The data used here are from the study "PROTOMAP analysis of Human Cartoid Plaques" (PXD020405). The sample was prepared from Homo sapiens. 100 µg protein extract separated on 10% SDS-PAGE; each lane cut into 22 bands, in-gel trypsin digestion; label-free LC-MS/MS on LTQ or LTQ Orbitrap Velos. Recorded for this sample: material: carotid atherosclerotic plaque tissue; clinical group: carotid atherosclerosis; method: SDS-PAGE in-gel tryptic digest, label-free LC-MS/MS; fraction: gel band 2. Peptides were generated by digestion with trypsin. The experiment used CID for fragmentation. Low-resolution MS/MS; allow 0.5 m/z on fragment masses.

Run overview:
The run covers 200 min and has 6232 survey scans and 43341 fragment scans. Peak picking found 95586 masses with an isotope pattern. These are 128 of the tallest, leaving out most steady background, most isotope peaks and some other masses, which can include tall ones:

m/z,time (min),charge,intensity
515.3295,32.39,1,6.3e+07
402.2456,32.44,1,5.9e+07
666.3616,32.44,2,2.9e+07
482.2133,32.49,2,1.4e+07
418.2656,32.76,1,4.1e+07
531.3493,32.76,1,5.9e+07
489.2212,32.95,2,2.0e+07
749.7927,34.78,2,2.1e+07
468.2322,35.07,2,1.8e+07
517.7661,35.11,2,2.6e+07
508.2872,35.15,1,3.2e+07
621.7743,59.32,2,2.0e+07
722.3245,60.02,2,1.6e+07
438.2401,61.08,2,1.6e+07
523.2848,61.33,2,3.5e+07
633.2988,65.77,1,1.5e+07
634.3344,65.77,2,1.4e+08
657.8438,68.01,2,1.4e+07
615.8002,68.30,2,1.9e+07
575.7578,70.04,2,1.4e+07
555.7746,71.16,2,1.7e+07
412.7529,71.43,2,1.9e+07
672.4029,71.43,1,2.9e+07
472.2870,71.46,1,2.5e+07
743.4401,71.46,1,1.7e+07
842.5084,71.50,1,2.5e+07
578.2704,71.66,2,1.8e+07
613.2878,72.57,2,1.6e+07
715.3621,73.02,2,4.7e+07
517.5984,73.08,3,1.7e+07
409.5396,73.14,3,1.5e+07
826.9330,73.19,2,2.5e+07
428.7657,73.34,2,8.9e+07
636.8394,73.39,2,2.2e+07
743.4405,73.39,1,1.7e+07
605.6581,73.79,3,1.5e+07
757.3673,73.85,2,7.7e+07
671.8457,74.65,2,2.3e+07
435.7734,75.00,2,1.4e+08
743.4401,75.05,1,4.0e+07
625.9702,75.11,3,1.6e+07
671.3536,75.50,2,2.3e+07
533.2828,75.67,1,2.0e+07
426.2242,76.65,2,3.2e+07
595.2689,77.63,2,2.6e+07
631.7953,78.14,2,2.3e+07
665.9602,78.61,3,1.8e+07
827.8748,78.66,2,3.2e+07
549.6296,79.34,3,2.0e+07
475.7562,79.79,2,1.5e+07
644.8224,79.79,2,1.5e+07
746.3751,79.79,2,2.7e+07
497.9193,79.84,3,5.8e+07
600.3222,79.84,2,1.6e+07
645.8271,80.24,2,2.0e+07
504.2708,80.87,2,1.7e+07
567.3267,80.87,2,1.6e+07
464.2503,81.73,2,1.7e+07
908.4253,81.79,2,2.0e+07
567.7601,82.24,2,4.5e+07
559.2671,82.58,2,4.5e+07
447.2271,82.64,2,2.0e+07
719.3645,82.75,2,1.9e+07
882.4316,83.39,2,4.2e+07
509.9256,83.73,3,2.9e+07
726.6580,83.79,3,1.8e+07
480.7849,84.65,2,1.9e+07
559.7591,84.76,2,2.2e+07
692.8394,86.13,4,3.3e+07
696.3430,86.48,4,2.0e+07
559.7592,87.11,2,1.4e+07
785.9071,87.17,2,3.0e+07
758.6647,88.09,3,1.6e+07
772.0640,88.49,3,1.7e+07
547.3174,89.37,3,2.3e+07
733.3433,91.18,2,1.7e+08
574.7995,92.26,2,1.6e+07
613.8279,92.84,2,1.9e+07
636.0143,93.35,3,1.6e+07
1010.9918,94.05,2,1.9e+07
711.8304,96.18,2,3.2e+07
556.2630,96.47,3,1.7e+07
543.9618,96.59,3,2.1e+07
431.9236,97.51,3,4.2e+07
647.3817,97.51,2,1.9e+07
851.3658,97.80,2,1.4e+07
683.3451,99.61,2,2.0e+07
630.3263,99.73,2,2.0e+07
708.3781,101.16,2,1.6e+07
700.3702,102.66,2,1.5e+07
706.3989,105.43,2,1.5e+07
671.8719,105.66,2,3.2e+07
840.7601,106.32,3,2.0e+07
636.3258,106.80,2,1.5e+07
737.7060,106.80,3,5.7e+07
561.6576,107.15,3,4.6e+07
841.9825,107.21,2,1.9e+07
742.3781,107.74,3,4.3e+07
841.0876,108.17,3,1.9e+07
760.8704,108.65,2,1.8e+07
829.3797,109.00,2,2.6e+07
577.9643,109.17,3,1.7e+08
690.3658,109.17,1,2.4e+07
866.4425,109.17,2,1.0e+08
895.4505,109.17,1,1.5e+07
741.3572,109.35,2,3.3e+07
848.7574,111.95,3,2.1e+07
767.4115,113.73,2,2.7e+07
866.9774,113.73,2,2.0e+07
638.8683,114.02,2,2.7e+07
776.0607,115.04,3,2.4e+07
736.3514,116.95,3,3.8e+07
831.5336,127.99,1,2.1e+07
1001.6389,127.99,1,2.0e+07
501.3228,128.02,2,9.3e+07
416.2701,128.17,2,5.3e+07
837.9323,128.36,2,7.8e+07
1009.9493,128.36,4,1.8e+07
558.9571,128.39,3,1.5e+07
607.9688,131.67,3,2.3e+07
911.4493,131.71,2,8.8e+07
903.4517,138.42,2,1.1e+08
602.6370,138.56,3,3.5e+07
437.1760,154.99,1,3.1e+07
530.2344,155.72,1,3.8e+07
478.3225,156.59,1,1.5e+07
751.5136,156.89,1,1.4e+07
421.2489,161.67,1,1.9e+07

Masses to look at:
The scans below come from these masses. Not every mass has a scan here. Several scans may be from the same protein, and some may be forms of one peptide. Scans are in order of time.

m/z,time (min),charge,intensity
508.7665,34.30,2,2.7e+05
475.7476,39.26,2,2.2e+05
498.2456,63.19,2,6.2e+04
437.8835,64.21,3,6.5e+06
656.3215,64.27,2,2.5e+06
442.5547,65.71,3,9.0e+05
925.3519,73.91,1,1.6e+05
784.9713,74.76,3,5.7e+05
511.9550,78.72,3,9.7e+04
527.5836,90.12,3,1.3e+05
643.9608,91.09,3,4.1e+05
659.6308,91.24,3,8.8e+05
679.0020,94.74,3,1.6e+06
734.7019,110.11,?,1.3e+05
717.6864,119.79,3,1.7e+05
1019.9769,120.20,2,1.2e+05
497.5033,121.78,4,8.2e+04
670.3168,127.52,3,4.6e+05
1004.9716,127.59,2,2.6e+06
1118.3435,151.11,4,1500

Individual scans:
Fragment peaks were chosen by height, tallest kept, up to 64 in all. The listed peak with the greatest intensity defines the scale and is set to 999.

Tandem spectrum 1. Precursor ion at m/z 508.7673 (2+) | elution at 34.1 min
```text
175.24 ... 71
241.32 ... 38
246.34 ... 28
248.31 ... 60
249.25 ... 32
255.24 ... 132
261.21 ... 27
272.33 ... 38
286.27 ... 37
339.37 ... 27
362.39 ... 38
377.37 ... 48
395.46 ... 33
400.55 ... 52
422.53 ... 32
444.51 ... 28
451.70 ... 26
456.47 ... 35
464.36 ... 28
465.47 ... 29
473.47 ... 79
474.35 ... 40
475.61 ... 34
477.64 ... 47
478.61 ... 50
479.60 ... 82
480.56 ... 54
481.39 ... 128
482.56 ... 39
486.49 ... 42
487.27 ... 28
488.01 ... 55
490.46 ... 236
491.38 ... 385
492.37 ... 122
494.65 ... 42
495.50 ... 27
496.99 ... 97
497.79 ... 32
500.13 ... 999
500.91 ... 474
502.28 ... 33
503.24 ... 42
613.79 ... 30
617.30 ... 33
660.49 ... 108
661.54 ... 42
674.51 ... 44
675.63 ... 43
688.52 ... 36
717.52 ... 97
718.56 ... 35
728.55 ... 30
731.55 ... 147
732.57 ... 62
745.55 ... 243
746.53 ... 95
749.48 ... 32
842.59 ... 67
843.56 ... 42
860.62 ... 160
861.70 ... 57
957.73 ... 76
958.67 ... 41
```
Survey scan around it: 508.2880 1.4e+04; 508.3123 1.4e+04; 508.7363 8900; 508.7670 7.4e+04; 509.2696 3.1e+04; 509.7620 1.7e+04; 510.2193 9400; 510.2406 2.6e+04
Fragment matches: 175.24 (y_1), 255.24 (y_2-NH3), 272.33 (y_2), 286.27 (b_2), 339.37 (b_3-H2O), 500.13 (precursor-H2O(2+)), 660.49 (y_6), 661.54 (y_6 iso1), 674.51 (b_6), 717.52 (a_7), 728.55 (b_7-NH3), 731.55 (y_7), 732.57 (y_7 iso1), 745.55 (b_7), 746.53 (b_7 iso1), 860.62 (y_8), 861.70 (y_8 iso1)
Proposed peptides:
#1 REAPYGAPR, probability 0.95
#2 REAYPGAPR, probability 0.05
The peaks leave doubt about the order of one residue pair.

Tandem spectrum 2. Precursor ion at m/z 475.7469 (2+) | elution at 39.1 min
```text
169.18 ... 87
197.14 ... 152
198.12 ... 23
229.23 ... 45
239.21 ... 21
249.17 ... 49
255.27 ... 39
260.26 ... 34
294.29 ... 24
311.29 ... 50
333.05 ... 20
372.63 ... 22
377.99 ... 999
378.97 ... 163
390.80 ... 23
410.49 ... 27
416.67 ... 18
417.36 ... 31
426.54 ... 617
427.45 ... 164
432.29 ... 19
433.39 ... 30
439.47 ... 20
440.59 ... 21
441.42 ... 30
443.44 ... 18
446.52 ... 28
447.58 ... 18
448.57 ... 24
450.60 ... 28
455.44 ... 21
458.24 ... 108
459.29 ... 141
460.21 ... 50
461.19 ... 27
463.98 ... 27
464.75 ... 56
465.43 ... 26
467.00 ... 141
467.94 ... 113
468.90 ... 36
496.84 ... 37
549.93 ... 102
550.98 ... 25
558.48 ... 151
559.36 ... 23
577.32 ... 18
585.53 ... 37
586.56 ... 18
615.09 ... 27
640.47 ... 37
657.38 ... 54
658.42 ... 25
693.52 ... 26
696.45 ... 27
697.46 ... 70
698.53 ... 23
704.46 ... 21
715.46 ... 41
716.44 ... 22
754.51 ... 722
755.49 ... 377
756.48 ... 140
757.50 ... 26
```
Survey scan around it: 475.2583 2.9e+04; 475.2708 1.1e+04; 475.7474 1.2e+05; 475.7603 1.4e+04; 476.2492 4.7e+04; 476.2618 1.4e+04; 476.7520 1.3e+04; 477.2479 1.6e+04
Fragment matches: 169.18 (a_2), 197.14 (b_2), 294.29 (b_3), 311.29 (y_3-H2O), 377.99 (y_7(2+)), 426.54 (y_8(2+)), 467.00 (precursor-H2O(2+)), 657.38 (y_6), 658.42 (y_6 iso1), 754.51 (y_7), 755.49 (y_7 iso1)
Proposed peptides:
#1 VPPPC[Carbamidomethyl]APGR, probability 0.85

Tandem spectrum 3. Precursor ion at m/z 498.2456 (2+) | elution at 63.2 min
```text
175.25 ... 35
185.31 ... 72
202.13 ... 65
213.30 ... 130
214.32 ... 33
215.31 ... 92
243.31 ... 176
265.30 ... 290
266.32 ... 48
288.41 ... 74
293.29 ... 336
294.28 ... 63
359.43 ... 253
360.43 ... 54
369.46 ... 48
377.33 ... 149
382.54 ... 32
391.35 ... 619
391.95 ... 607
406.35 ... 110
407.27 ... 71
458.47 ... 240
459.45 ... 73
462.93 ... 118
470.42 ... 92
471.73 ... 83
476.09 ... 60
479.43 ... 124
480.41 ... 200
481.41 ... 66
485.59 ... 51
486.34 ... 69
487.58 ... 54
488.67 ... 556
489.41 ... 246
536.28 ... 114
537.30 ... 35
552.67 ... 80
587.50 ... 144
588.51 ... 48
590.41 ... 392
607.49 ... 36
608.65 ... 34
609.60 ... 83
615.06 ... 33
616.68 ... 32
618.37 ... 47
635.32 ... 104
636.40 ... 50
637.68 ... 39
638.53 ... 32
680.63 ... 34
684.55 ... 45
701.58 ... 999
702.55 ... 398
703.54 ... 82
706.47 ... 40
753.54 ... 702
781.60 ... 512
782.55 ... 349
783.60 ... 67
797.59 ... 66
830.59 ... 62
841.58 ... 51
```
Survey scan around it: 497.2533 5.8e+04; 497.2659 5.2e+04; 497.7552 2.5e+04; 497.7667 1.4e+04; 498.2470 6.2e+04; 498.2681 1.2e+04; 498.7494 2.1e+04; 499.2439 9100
Fragment matches: none
Proposed peptides: unassigned

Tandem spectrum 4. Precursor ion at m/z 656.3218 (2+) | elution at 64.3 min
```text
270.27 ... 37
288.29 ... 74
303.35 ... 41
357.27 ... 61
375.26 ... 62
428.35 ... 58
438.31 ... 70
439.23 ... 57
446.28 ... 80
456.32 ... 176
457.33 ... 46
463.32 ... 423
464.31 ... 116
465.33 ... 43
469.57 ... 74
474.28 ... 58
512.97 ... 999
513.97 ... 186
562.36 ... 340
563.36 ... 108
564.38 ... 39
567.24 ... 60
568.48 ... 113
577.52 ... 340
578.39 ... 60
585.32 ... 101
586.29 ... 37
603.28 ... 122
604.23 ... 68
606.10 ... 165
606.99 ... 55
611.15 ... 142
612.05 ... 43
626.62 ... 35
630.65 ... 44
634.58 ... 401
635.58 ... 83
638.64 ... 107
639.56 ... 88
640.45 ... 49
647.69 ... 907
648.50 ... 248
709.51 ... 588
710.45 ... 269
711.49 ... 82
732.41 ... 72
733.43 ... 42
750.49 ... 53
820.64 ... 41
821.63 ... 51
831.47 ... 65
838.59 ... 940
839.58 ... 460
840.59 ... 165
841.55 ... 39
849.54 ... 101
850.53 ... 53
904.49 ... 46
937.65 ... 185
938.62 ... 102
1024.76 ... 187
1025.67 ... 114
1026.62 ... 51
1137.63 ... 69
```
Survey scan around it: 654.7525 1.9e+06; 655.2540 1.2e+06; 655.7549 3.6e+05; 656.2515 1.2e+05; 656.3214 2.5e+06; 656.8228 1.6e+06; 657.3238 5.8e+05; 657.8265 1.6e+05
Fragment matches: 270.27 (b_3-H2O), 288.29 (b_3), 303.35 (y_2), 357.27 (b_4-H2O), 375.26 (b_4), 446.28 (y_3-NH3 or a_5), 456.32 (b_5-H2O), 457.33 (b_5-H2O iso1), 463.32 (y_3), 464.31 (y_3 iso1), 474.28 (b_5), 512.97 (y_8(2+)), 562.36 (y_4), 563.36 (y_4 iso1), 568.48 (y_9-H2O(2+)), 577.52 (y_9(2+)), 585.32 (b_6-H2O), 586.29 (b_6-H2O iso1), 603.28 (b_6), 606.10 (y_10(2+)), 647.69 (precursor-H2O(2+)), 709.51 (y_5), 710.45 (y_5 iso1), 732.41 (b_7-H2O), 733.43 (b_7-H2O iso1), 750.49 (b_7), 831.47 (b_8-H2O), 838.59 (y_6), 839.58 (y_6 iso1), 849.54 (b_8), 850.53 (b_8 iso1), 937.65 (y_7), 938.62 (y_7 iso1), 1024.76 (y_8), 1025.67 (y_8 iso1), 1137.63 (b_10)
Proposed peptides:
#1 TGESVEFVC[Carbamidomethyl]KR, probability 0.99

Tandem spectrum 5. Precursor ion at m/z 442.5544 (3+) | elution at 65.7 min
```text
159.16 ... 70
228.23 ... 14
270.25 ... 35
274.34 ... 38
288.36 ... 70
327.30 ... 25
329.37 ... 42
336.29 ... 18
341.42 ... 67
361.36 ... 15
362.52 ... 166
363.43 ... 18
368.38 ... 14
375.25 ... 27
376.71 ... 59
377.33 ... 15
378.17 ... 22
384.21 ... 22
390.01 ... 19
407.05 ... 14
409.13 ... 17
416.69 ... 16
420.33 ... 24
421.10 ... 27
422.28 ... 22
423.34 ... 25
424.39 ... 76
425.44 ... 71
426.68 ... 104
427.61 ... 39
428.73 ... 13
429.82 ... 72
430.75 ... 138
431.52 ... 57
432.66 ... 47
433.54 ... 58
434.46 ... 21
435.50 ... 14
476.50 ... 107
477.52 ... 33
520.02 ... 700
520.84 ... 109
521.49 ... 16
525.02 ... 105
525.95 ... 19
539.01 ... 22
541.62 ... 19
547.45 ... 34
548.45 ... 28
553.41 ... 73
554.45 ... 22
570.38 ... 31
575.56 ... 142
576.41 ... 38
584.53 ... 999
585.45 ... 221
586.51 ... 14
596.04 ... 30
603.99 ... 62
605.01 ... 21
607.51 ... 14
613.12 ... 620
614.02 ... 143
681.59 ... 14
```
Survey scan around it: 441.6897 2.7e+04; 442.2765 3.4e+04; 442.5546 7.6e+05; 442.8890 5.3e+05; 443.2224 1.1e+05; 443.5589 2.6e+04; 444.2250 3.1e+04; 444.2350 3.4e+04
Relative to scan 4, this peptide measures about 14.01 Da heavier. Shared peaks include that scan's b_4. Shifted by that mass, divided by the ion's charge: that scan's y_8(2+) to 520.02, y_9(2+) to 584.53, y_10(2+) to 613.12.
Fragment matches: 362.52 (y_5(2+)), 375.25 (b_4), 426.68 (y_6(2+)), 476.50 (y_7(2+)), 520.02 (y_8(2+)), 584.53 (y_9(2+)), 613.12 (y_10(2+))
Proposed peptides:
#1 TGESVEFVC[Carbamidomethyl]K[Methyl]R, probability 0.65
#2 TGESVEFVC[Carbamidomethyl]KR[Methyl], probability 0.20
Localization is not certain.

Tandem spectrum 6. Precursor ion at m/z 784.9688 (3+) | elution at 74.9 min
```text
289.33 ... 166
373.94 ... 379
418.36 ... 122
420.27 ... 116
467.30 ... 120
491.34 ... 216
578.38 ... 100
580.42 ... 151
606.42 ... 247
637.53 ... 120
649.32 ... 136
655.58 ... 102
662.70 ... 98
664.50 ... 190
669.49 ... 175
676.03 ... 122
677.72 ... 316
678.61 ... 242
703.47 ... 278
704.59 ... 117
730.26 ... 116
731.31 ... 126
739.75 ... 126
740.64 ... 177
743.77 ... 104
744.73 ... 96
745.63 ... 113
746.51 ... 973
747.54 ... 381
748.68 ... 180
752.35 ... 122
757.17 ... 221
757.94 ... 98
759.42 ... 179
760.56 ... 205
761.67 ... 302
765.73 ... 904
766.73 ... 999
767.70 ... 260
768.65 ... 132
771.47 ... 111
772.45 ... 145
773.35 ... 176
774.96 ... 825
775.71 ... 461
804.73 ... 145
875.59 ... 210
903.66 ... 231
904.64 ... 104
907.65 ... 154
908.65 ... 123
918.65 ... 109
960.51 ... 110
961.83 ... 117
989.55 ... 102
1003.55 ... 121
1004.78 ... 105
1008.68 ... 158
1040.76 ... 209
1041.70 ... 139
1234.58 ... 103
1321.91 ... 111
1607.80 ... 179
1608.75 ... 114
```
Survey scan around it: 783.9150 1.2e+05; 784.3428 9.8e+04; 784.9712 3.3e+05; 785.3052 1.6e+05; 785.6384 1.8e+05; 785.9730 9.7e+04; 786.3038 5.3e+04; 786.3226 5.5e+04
Fragment matches: 289.33 (y_3), 373.94 (y_7(2+)), 418.36 (y_4), 578.38 (y_5), 649.32 (y_6), 676.03 (y_12(2+)), 745.63 (b_6), 746.51 (y_7), 804.73 (b_13(2+) or y_14(2+)), 875.59 (y_8), 1003.55 (b_8), 1234.58 (b_10), 1607.80 (b_13)
Proposed peptides:
#1 LEC[Carbamidomethyl]IDNDE[Methyl]C[Carbamidomethyl]ADEEPAC[Carbamidomethyl]EGGR, probability 0.25
#2 LE[Methyl]C[Carbamidomethyl]IDNDEC[Carbamidomethyl]ADEEPAC[Carbamidomethyl]EGGR, probability 0.20
#3 LEC[Carbamidomethyl]IDND[Methyl]EC[Carbamidomethyl]ADEEPAC[Carbamidomethyl]EGGR, probability 0.20
#4 LEC[Carbamidomethyl]ID[Methyl]NDEC[Carbamidomethyl]ADEEPAC[Carbamidomethyl]EGGR, probability 0.15
Localization is not certain.

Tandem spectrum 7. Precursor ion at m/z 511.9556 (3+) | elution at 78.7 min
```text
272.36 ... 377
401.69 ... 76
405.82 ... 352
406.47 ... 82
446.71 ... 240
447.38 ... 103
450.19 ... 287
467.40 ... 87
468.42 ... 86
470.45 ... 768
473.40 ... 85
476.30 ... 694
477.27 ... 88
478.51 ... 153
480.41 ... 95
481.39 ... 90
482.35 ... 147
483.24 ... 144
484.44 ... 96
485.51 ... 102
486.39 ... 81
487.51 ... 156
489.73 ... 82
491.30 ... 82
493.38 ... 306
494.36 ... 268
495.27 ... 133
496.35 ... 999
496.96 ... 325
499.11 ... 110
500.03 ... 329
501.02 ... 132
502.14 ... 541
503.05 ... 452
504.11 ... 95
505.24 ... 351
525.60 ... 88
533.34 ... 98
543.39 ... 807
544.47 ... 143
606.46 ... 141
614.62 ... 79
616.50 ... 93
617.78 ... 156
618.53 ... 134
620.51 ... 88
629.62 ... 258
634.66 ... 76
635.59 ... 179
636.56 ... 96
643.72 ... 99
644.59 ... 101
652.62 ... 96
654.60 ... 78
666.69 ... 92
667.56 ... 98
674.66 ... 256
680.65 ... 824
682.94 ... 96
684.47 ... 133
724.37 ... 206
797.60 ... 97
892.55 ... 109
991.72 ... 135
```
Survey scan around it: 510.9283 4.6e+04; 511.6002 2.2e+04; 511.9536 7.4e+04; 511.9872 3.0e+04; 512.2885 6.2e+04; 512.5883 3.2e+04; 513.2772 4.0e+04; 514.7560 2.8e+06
Fragment matches: 272.36 (y_5(2+)), 405.82 (y_8(2+)), 446.71 (b_10(2+)), 496.35 (b_11(2+)), 543.39 (y_5), 544.47 (y_5 iso1), 616.50 (y_12(2+)), 680.65 (y_14(2+) or b_15(2+)), 724.37 (b_8 or y_15(2+)), 892.55 (b_10), 991.72 (b_11)
Proposed peptides:
#1 SSGARPPAPAVPGLTR, probability 0.99

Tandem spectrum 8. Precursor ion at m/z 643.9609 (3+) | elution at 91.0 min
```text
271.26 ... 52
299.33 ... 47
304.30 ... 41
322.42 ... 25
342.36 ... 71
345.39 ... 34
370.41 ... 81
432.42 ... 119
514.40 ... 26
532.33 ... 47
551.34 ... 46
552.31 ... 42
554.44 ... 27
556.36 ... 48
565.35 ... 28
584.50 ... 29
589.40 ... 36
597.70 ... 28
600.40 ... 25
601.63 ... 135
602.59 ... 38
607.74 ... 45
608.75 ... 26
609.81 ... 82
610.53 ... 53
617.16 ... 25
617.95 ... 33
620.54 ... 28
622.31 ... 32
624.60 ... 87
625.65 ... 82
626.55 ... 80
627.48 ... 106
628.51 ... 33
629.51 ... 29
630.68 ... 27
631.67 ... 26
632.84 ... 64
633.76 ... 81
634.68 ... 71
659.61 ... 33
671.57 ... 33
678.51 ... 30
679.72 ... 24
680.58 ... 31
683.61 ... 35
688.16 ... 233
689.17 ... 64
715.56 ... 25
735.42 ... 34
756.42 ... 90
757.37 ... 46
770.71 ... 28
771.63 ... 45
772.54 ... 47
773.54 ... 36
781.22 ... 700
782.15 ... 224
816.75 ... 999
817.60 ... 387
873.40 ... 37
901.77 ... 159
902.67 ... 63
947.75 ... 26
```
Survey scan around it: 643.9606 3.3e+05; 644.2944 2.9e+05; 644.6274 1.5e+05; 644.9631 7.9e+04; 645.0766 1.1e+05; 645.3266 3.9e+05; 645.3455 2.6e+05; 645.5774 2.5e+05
Fragment matches: none
Proposed peptides: none found

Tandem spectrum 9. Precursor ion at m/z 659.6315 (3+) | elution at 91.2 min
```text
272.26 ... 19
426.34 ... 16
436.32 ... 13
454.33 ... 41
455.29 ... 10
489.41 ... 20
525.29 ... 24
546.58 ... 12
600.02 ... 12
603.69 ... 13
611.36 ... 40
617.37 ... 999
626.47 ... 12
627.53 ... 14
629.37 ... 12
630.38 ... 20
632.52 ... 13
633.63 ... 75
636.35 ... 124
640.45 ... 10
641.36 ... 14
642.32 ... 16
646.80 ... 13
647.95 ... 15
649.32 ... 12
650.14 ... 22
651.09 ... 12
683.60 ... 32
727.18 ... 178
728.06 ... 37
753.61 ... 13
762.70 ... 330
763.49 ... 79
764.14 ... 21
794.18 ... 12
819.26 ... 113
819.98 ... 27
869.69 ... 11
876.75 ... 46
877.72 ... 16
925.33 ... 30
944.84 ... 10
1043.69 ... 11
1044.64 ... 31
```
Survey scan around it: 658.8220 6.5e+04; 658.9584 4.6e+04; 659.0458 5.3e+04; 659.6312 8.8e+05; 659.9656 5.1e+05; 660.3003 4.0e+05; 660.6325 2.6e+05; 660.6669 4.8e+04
Fragment matches: 454.33 (b_5), 455.29 (b_5 iso1), 489.41 (y_7(2+)), 525.29 (b_6), 617.37 (y_15(3+) or y_4-NH3), 636.35 (y_16(3+)), 683.60 (y_10(2+)), 727.18 (y_11(2+)), 762.70 (y_12(2+)), 819.26 (y_13(2+)), 876.75 (y_14(2+)), 925.33 (y_15(2+))
Proposed peptides:
#1 AGPDLASC[Carbamidomethyl]LDVDEC[Carbamidomethyl]R[Methyl]ER, probability 0.25
#2 AGPDLASC[Carbamidomethyl]LDVDE[Methyl]C[Carbamidomethyl]RER, probability 0.25
#3 AGPDLASC[Carbamidomethyl]LDVDEC[Carbamidomethyl]RE[Methyl]R, probability 0.25
#4 AGPDLASC[Carbamidomethyl]LDVD[Methyl]EC[Carbamidomethyl]RER, probability 0.05
Localization is not certain.

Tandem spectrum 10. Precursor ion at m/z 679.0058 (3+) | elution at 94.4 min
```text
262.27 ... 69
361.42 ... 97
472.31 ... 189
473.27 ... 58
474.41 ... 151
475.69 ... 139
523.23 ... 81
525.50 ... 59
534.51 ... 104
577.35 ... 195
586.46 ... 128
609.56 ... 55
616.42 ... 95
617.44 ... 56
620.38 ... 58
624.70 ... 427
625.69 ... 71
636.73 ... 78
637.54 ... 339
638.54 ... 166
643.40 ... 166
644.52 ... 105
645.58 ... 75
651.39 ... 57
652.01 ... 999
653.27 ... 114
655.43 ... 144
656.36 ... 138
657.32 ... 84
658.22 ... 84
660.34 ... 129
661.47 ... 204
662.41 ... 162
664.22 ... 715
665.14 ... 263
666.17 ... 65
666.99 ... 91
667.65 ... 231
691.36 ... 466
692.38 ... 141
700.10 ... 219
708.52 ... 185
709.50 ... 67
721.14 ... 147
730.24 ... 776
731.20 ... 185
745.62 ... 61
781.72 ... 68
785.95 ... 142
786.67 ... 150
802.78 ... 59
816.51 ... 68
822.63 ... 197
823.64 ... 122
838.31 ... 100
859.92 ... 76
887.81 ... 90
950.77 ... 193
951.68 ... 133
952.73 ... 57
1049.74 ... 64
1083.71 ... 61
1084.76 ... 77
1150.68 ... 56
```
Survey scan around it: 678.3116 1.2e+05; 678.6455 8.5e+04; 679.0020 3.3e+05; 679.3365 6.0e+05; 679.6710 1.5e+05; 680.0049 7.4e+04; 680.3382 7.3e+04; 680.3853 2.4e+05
Fragment matches: none
Proposed peptides: no confident match

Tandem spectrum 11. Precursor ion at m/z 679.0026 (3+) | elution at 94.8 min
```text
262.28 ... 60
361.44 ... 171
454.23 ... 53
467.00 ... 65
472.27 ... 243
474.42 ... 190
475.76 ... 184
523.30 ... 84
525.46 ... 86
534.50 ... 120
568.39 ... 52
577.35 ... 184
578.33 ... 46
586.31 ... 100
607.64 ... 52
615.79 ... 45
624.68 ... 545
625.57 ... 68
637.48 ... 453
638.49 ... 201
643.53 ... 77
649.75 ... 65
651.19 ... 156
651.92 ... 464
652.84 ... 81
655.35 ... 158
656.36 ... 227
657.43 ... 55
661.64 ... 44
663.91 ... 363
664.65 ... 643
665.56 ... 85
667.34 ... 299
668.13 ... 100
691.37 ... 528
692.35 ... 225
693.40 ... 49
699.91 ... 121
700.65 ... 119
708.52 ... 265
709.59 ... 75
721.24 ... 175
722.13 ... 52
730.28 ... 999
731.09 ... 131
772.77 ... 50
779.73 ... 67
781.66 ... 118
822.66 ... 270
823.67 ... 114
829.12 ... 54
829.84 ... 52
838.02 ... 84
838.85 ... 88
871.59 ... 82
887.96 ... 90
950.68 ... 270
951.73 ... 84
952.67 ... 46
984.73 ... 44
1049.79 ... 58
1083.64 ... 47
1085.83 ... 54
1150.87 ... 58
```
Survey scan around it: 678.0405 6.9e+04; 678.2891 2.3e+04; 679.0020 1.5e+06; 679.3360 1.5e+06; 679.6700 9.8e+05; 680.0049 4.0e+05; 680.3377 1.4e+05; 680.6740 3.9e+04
Fragment matches: 262.28 (y_2), 361.44 (y_3), 474.42 (y_4), 525.46 (y_9(2+)), 534.50 (b_10-H2O(2+)), 577.35 (b_5), 578.33 (b_5 iso1), 624.68 (y_11(2+)), 637.48 (y_5), 638.49 (y_5 iso1), 655.35 (b_12-H2O(2+)), 664.65 (b_12(2+)), 691.37 (b_6), 692.35 (b_6 iso1), 699.91 (b_13(2+)), 708.52 (y_6), 709.59 (y_6 iso1), 730.28 (y_13(2+)), 779.73 (y_14(2+)), 781.66 (b_14(2+)), 822.66 (y_7), 823.67 (y_7 iso1), 829.12 (b_15-H2O(2+)), 838.02 (b_15(2+)), 950.68 (y_8), 951.73 (y_8 iso1), 1049.79 (y_9), 1150.87 (y_10)
Proposed peptides:
#1 DTSC[Propionamide]VNPPTVQNAYIVSR, probability 0.70

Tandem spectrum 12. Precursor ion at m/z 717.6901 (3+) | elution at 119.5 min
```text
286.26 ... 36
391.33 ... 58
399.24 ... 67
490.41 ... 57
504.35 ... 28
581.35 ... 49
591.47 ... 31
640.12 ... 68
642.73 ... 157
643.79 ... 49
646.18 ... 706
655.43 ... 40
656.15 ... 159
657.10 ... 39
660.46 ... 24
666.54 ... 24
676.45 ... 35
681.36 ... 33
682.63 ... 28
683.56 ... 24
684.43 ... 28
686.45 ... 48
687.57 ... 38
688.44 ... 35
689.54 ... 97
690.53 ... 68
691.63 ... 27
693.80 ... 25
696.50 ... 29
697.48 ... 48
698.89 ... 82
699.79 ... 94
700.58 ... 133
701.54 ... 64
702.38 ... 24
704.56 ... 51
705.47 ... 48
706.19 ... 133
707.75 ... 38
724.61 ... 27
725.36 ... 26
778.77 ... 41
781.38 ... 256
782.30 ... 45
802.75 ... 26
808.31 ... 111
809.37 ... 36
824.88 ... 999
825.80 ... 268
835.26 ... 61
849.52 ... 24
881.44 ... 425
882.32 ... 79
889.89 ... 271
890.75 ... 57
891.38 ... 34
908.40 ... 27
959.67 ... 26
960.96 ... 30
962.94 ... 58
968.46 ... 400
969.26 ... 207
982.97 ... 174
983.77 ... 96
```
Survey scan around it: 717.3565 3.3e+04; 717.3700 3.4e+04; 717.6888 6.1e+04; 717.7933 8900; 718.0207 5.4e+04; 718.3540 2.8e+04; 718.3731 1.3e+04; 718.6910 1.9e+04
Fragment matches: 504.35 (b_4), 689.54 (y_6), 781.38 (y_14(2+)), 824.88 (y_15(2+)), 881.44 (y_16(2+)), 968.46 (y_17(2+))
Proposed peptides:
#1 TDC[Propionamide]LSLPSFENAIPMGEKK, probability 0.40

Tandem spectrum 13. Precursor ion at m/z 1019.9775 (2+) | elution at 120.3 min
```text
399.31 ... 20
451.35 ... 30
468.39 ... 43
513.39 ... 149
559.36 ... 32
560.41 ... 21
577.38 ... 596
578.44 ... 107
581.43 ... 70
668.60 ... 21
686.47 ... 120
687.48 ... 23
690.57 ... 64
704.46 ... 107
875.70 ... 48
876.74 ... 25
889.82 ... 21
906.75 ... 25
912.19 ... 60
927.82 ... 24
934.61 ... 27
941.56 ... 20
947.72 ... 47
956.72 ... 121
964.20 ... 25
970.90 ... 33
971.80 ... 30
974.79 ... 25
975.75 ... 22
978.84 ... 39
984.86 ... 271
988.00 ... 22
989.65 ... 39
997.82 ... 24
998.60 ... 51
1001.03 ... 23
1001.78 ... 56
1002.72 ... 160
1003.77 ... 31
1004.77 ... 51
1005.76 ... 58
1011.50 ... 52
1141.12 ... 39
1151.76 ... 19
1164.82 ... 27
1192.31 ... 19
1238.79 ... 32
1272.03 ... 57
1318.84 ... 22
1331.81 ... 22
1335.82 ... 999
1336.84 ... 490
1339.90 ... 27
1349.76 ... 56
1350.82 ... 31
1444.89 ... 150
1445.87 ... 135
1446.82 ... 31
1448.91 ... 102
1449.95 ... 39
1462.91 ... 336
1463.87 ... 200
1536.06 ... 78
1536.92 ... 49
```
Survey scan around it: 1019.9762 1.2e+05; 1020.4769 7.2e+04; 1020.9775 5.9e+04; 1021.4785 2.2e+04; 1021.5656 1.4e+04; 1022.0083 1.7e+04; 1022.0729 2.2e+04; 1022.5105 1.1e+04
Fragment matches: none
Proposed peptides: no peptide assigned

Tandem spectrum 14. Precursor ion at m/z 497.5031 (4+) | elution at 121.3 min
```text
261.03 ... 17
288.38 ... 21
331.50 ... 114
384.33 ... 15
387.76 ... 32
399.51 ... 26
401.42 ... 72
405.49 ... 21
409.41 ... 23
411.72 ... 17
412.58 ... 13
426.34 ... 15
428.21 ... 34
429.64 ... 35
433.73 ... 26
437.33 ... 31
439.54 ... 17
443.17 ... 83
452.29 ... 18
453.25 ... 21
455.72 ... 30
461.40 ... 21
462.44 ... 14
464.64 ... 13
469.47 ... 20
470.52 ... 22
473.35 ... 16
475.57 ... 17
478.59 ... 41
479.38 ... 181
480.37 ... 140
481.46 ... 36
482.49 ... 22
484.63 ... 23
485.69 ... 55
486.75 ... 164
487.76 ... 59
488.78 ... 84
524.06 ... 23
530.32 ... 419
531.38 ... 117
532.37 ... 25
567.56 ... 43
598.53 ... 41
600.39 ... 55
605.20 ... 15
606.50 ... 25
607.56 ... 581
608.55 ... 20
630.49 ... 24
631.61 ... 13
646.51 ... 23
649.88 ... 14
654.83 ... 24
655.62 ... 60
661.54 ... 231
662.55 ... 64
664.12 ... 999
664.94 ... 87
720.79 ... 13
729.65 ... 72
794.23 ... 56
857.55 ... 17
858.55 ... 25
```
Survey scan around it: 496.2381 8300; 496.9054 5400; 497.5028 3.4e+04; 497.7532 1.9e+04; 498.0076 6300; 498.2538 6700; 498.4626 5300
Fragment matches: 288.38 (y_2), 331.50 (y_5(2+)), 401.42 (y_3), 443.17 (b_12(3+)), 530.32 (y_4), 531.38 (y_4 iso1), 607.56 (b_11(2+)), 661.54 (y_5), 662.55 (y_5 iso1), 664.12 (b_12(2+))
Proposed peptides:
#1 N[Deamidated]NKDSHSLTTNIMEILR, probability 0.35
#2 NN[Deamidated]KDSHSLTTNIMEILR, probability 0.25
#3 NNKDSHSLTTN[Deamidated]IMEILR, probability 0.15
Localization is not certain.

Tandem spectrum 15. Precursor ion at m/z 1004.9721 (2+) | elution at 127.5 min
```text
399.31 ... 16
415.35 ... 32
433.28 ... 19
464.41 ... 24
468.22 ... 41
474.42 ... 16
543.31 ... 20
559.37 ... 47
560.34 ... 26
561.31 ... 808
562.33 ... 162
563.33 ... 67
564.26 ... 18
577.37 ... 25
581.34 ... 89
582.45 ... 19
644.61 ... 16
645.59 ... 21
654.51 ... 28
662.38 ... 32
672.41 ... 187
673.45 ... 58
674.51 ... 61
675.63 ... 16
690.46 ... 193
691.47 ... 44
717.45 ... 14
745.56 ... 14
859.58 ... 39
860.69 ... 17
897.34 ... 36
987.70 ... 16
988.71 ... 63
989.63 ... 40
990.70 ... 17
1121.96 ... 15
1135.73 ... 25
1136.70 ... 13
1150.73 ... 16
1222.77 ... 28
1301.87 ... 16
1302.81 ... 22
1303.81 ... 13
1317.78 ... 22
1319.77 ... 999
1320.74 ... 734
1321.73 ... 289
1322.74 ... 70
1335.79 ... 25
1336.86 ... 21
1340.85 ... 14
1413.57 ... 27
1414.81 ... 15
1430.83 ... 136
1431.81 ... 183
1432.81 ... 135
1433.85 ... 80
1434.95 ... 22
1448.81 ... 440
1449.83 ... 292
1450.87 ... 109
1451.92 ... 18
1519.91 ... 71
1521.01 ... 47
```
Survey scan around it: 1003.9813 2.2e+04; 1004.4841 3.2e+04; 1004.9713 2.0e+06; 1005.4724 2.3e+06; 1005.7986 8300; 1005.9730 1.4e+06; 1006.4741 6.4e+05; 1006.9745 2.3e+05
Fragment matches: 464.41 (y_4), 559.37 (b_5-H2O), 561.31 (y_5), 562.33 (y_5 iso1), 577.37 (b_5), 662.38 (a_6), 672.41 (b_6-H2O), 674.51 (y_6), 675.63 (y_6 iso1), 690.46 (b_6), 691.47 (b_6 iso1), 745.56 (y_7), 859.58 (y_8), 860.69 (y_8 iso1), 988.71 (y_9), 989.63 (y_9 iso1), 1135.73 (y_10), 1136.70 (y_10 iso1), 1222.77 (y_11), 1302.81 (y_12-NH3), 1303.81 (y_12-NH3 iso1), 1317.78 (b_12-H2O), 1319.77 (y_12), 1320.74 (y_12 iso1), 1335.79 (b_12), 1336.86 (b_12 iso1), 1430.83 (b_13-H2O), 1431.81 (b_13-NH3), 1432.81 (y_13), 1433.85 (y_13 iso1), 1448.81 (b_13), 1449.83 (b_13 iso1), 1519.91 (y_14), 1521.01 (y_14 iso1)
Proposed peptides:
#1 TDC[Carbamidomethyl]LSLPSFENAIPMGEK, probability 0.99

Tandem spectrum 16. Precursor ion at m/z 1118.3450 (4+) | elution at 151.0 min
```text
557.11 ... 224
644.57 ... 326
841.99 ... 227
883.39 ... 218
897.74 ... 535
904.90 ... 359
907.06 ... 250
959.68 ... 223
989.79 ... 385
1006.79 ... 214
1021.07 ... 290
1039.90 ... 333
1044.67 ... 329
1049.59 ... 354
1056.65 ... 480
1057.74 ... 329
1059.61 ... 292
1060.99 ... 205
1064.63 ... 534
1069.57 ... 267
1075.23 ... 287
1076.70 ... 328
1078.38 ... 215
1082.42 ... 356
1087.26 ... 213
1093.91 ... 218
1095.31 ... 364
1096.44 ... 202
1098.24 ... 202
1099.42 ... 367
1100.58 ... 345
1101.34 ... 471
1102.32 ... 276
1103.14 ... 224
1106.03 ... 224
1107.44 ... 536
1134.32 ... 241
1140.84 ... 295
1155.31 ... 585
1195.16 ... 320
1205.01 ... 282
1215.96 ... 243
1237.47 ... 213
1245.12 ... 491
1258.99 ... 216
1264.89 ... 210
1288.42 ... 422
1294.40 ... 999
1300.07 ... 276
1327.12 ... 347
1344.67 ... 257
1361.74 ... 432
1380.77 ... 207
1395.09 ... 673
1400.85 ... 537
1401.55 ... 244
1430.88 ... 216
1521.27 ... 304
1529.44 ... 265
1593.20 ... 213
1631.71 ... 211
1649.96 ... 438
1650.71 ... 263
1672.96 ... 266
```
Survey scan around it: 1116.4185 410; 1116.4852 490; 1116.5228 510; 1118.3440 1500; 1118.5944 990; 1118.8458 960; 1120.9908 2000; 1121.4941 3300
Fragment matches: none
Proposed peptides: unidentified

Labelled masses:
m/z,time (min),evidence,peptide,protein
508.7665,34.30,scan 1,REAPYGAPR,LTBP4
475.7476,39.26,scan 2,VPPPC[Carbamidomethyl]APGR,LTBP4
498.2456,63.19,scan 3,unassigned,-
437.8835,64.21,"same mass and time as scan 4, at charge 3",TGESVEFVC[Carbamidomethyl]KR,CFH
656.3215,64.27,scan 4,TGESVEFVC[Carbamidomethyl]KR,CFH
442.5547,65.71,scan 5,TGESVEFVC[Carbamidomethyl]K[Methyl]R (site uncertain),CFH
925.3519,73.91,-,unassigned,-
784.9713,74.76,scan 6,LEC[Carbamidomethyl]IDNDE[Methyl]C[Carbamidomethyl]ADEEPAC[Carbamidomethyl]EGGR (site uncertain),LTBP4
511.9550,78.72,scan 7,SSGARPPAPAVPGLTR,LTBP4
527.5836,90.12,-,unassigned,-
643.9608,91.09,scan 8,unassigned,-
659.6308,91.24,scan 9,AGPDLASC[Carbamidomethyl]LDVDEC[Carbamidomethyl]R[Methyl]ER (site uncertain),LTBP4
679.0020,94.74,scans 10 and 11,DTSC[Propionamide]VNPPTVQNAYIVSR (uncertain),"CFH, if the peptide is right"
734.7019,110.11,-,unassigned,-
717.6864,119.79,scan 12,TDC[Propionamide]LSLPSFENAIPMGEKK (only a guess),"CFH, if the peptide is right"
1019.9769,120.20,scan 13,unassigned,-
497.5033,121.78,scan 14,N[Deamidated]NKDSHSLTTNIMEILR (only a guess),"FGA, if the peptide is right"
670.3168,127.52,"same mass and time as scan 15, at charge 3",TDC[Carbamidomethyl]LSLPSFENAIPMGEK,CFH
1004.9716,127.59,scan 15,TDC[Carbamidomethyl]LSLPSFENAIPMGEK,CFH
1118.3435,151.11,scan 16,unassigned,-

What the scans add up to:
- Scans 1, 2, 6, 7 and 9: 5 peptides of Latent-transforming growth factor beta-binding protein 4 (LTBP4, Q8N2S1). These scans cover residues 184-199, 594-602, 952-968, 1292-1311 and 1462-1470 of its 1624 residues.
- Scans 4, 5 and 15: 2 peptides of Complement factor H (CFH, P08603). These scans cover residues 987-1004 and 1193-1203 of its 1231 residues. Scans 11 and 12 may belong here too.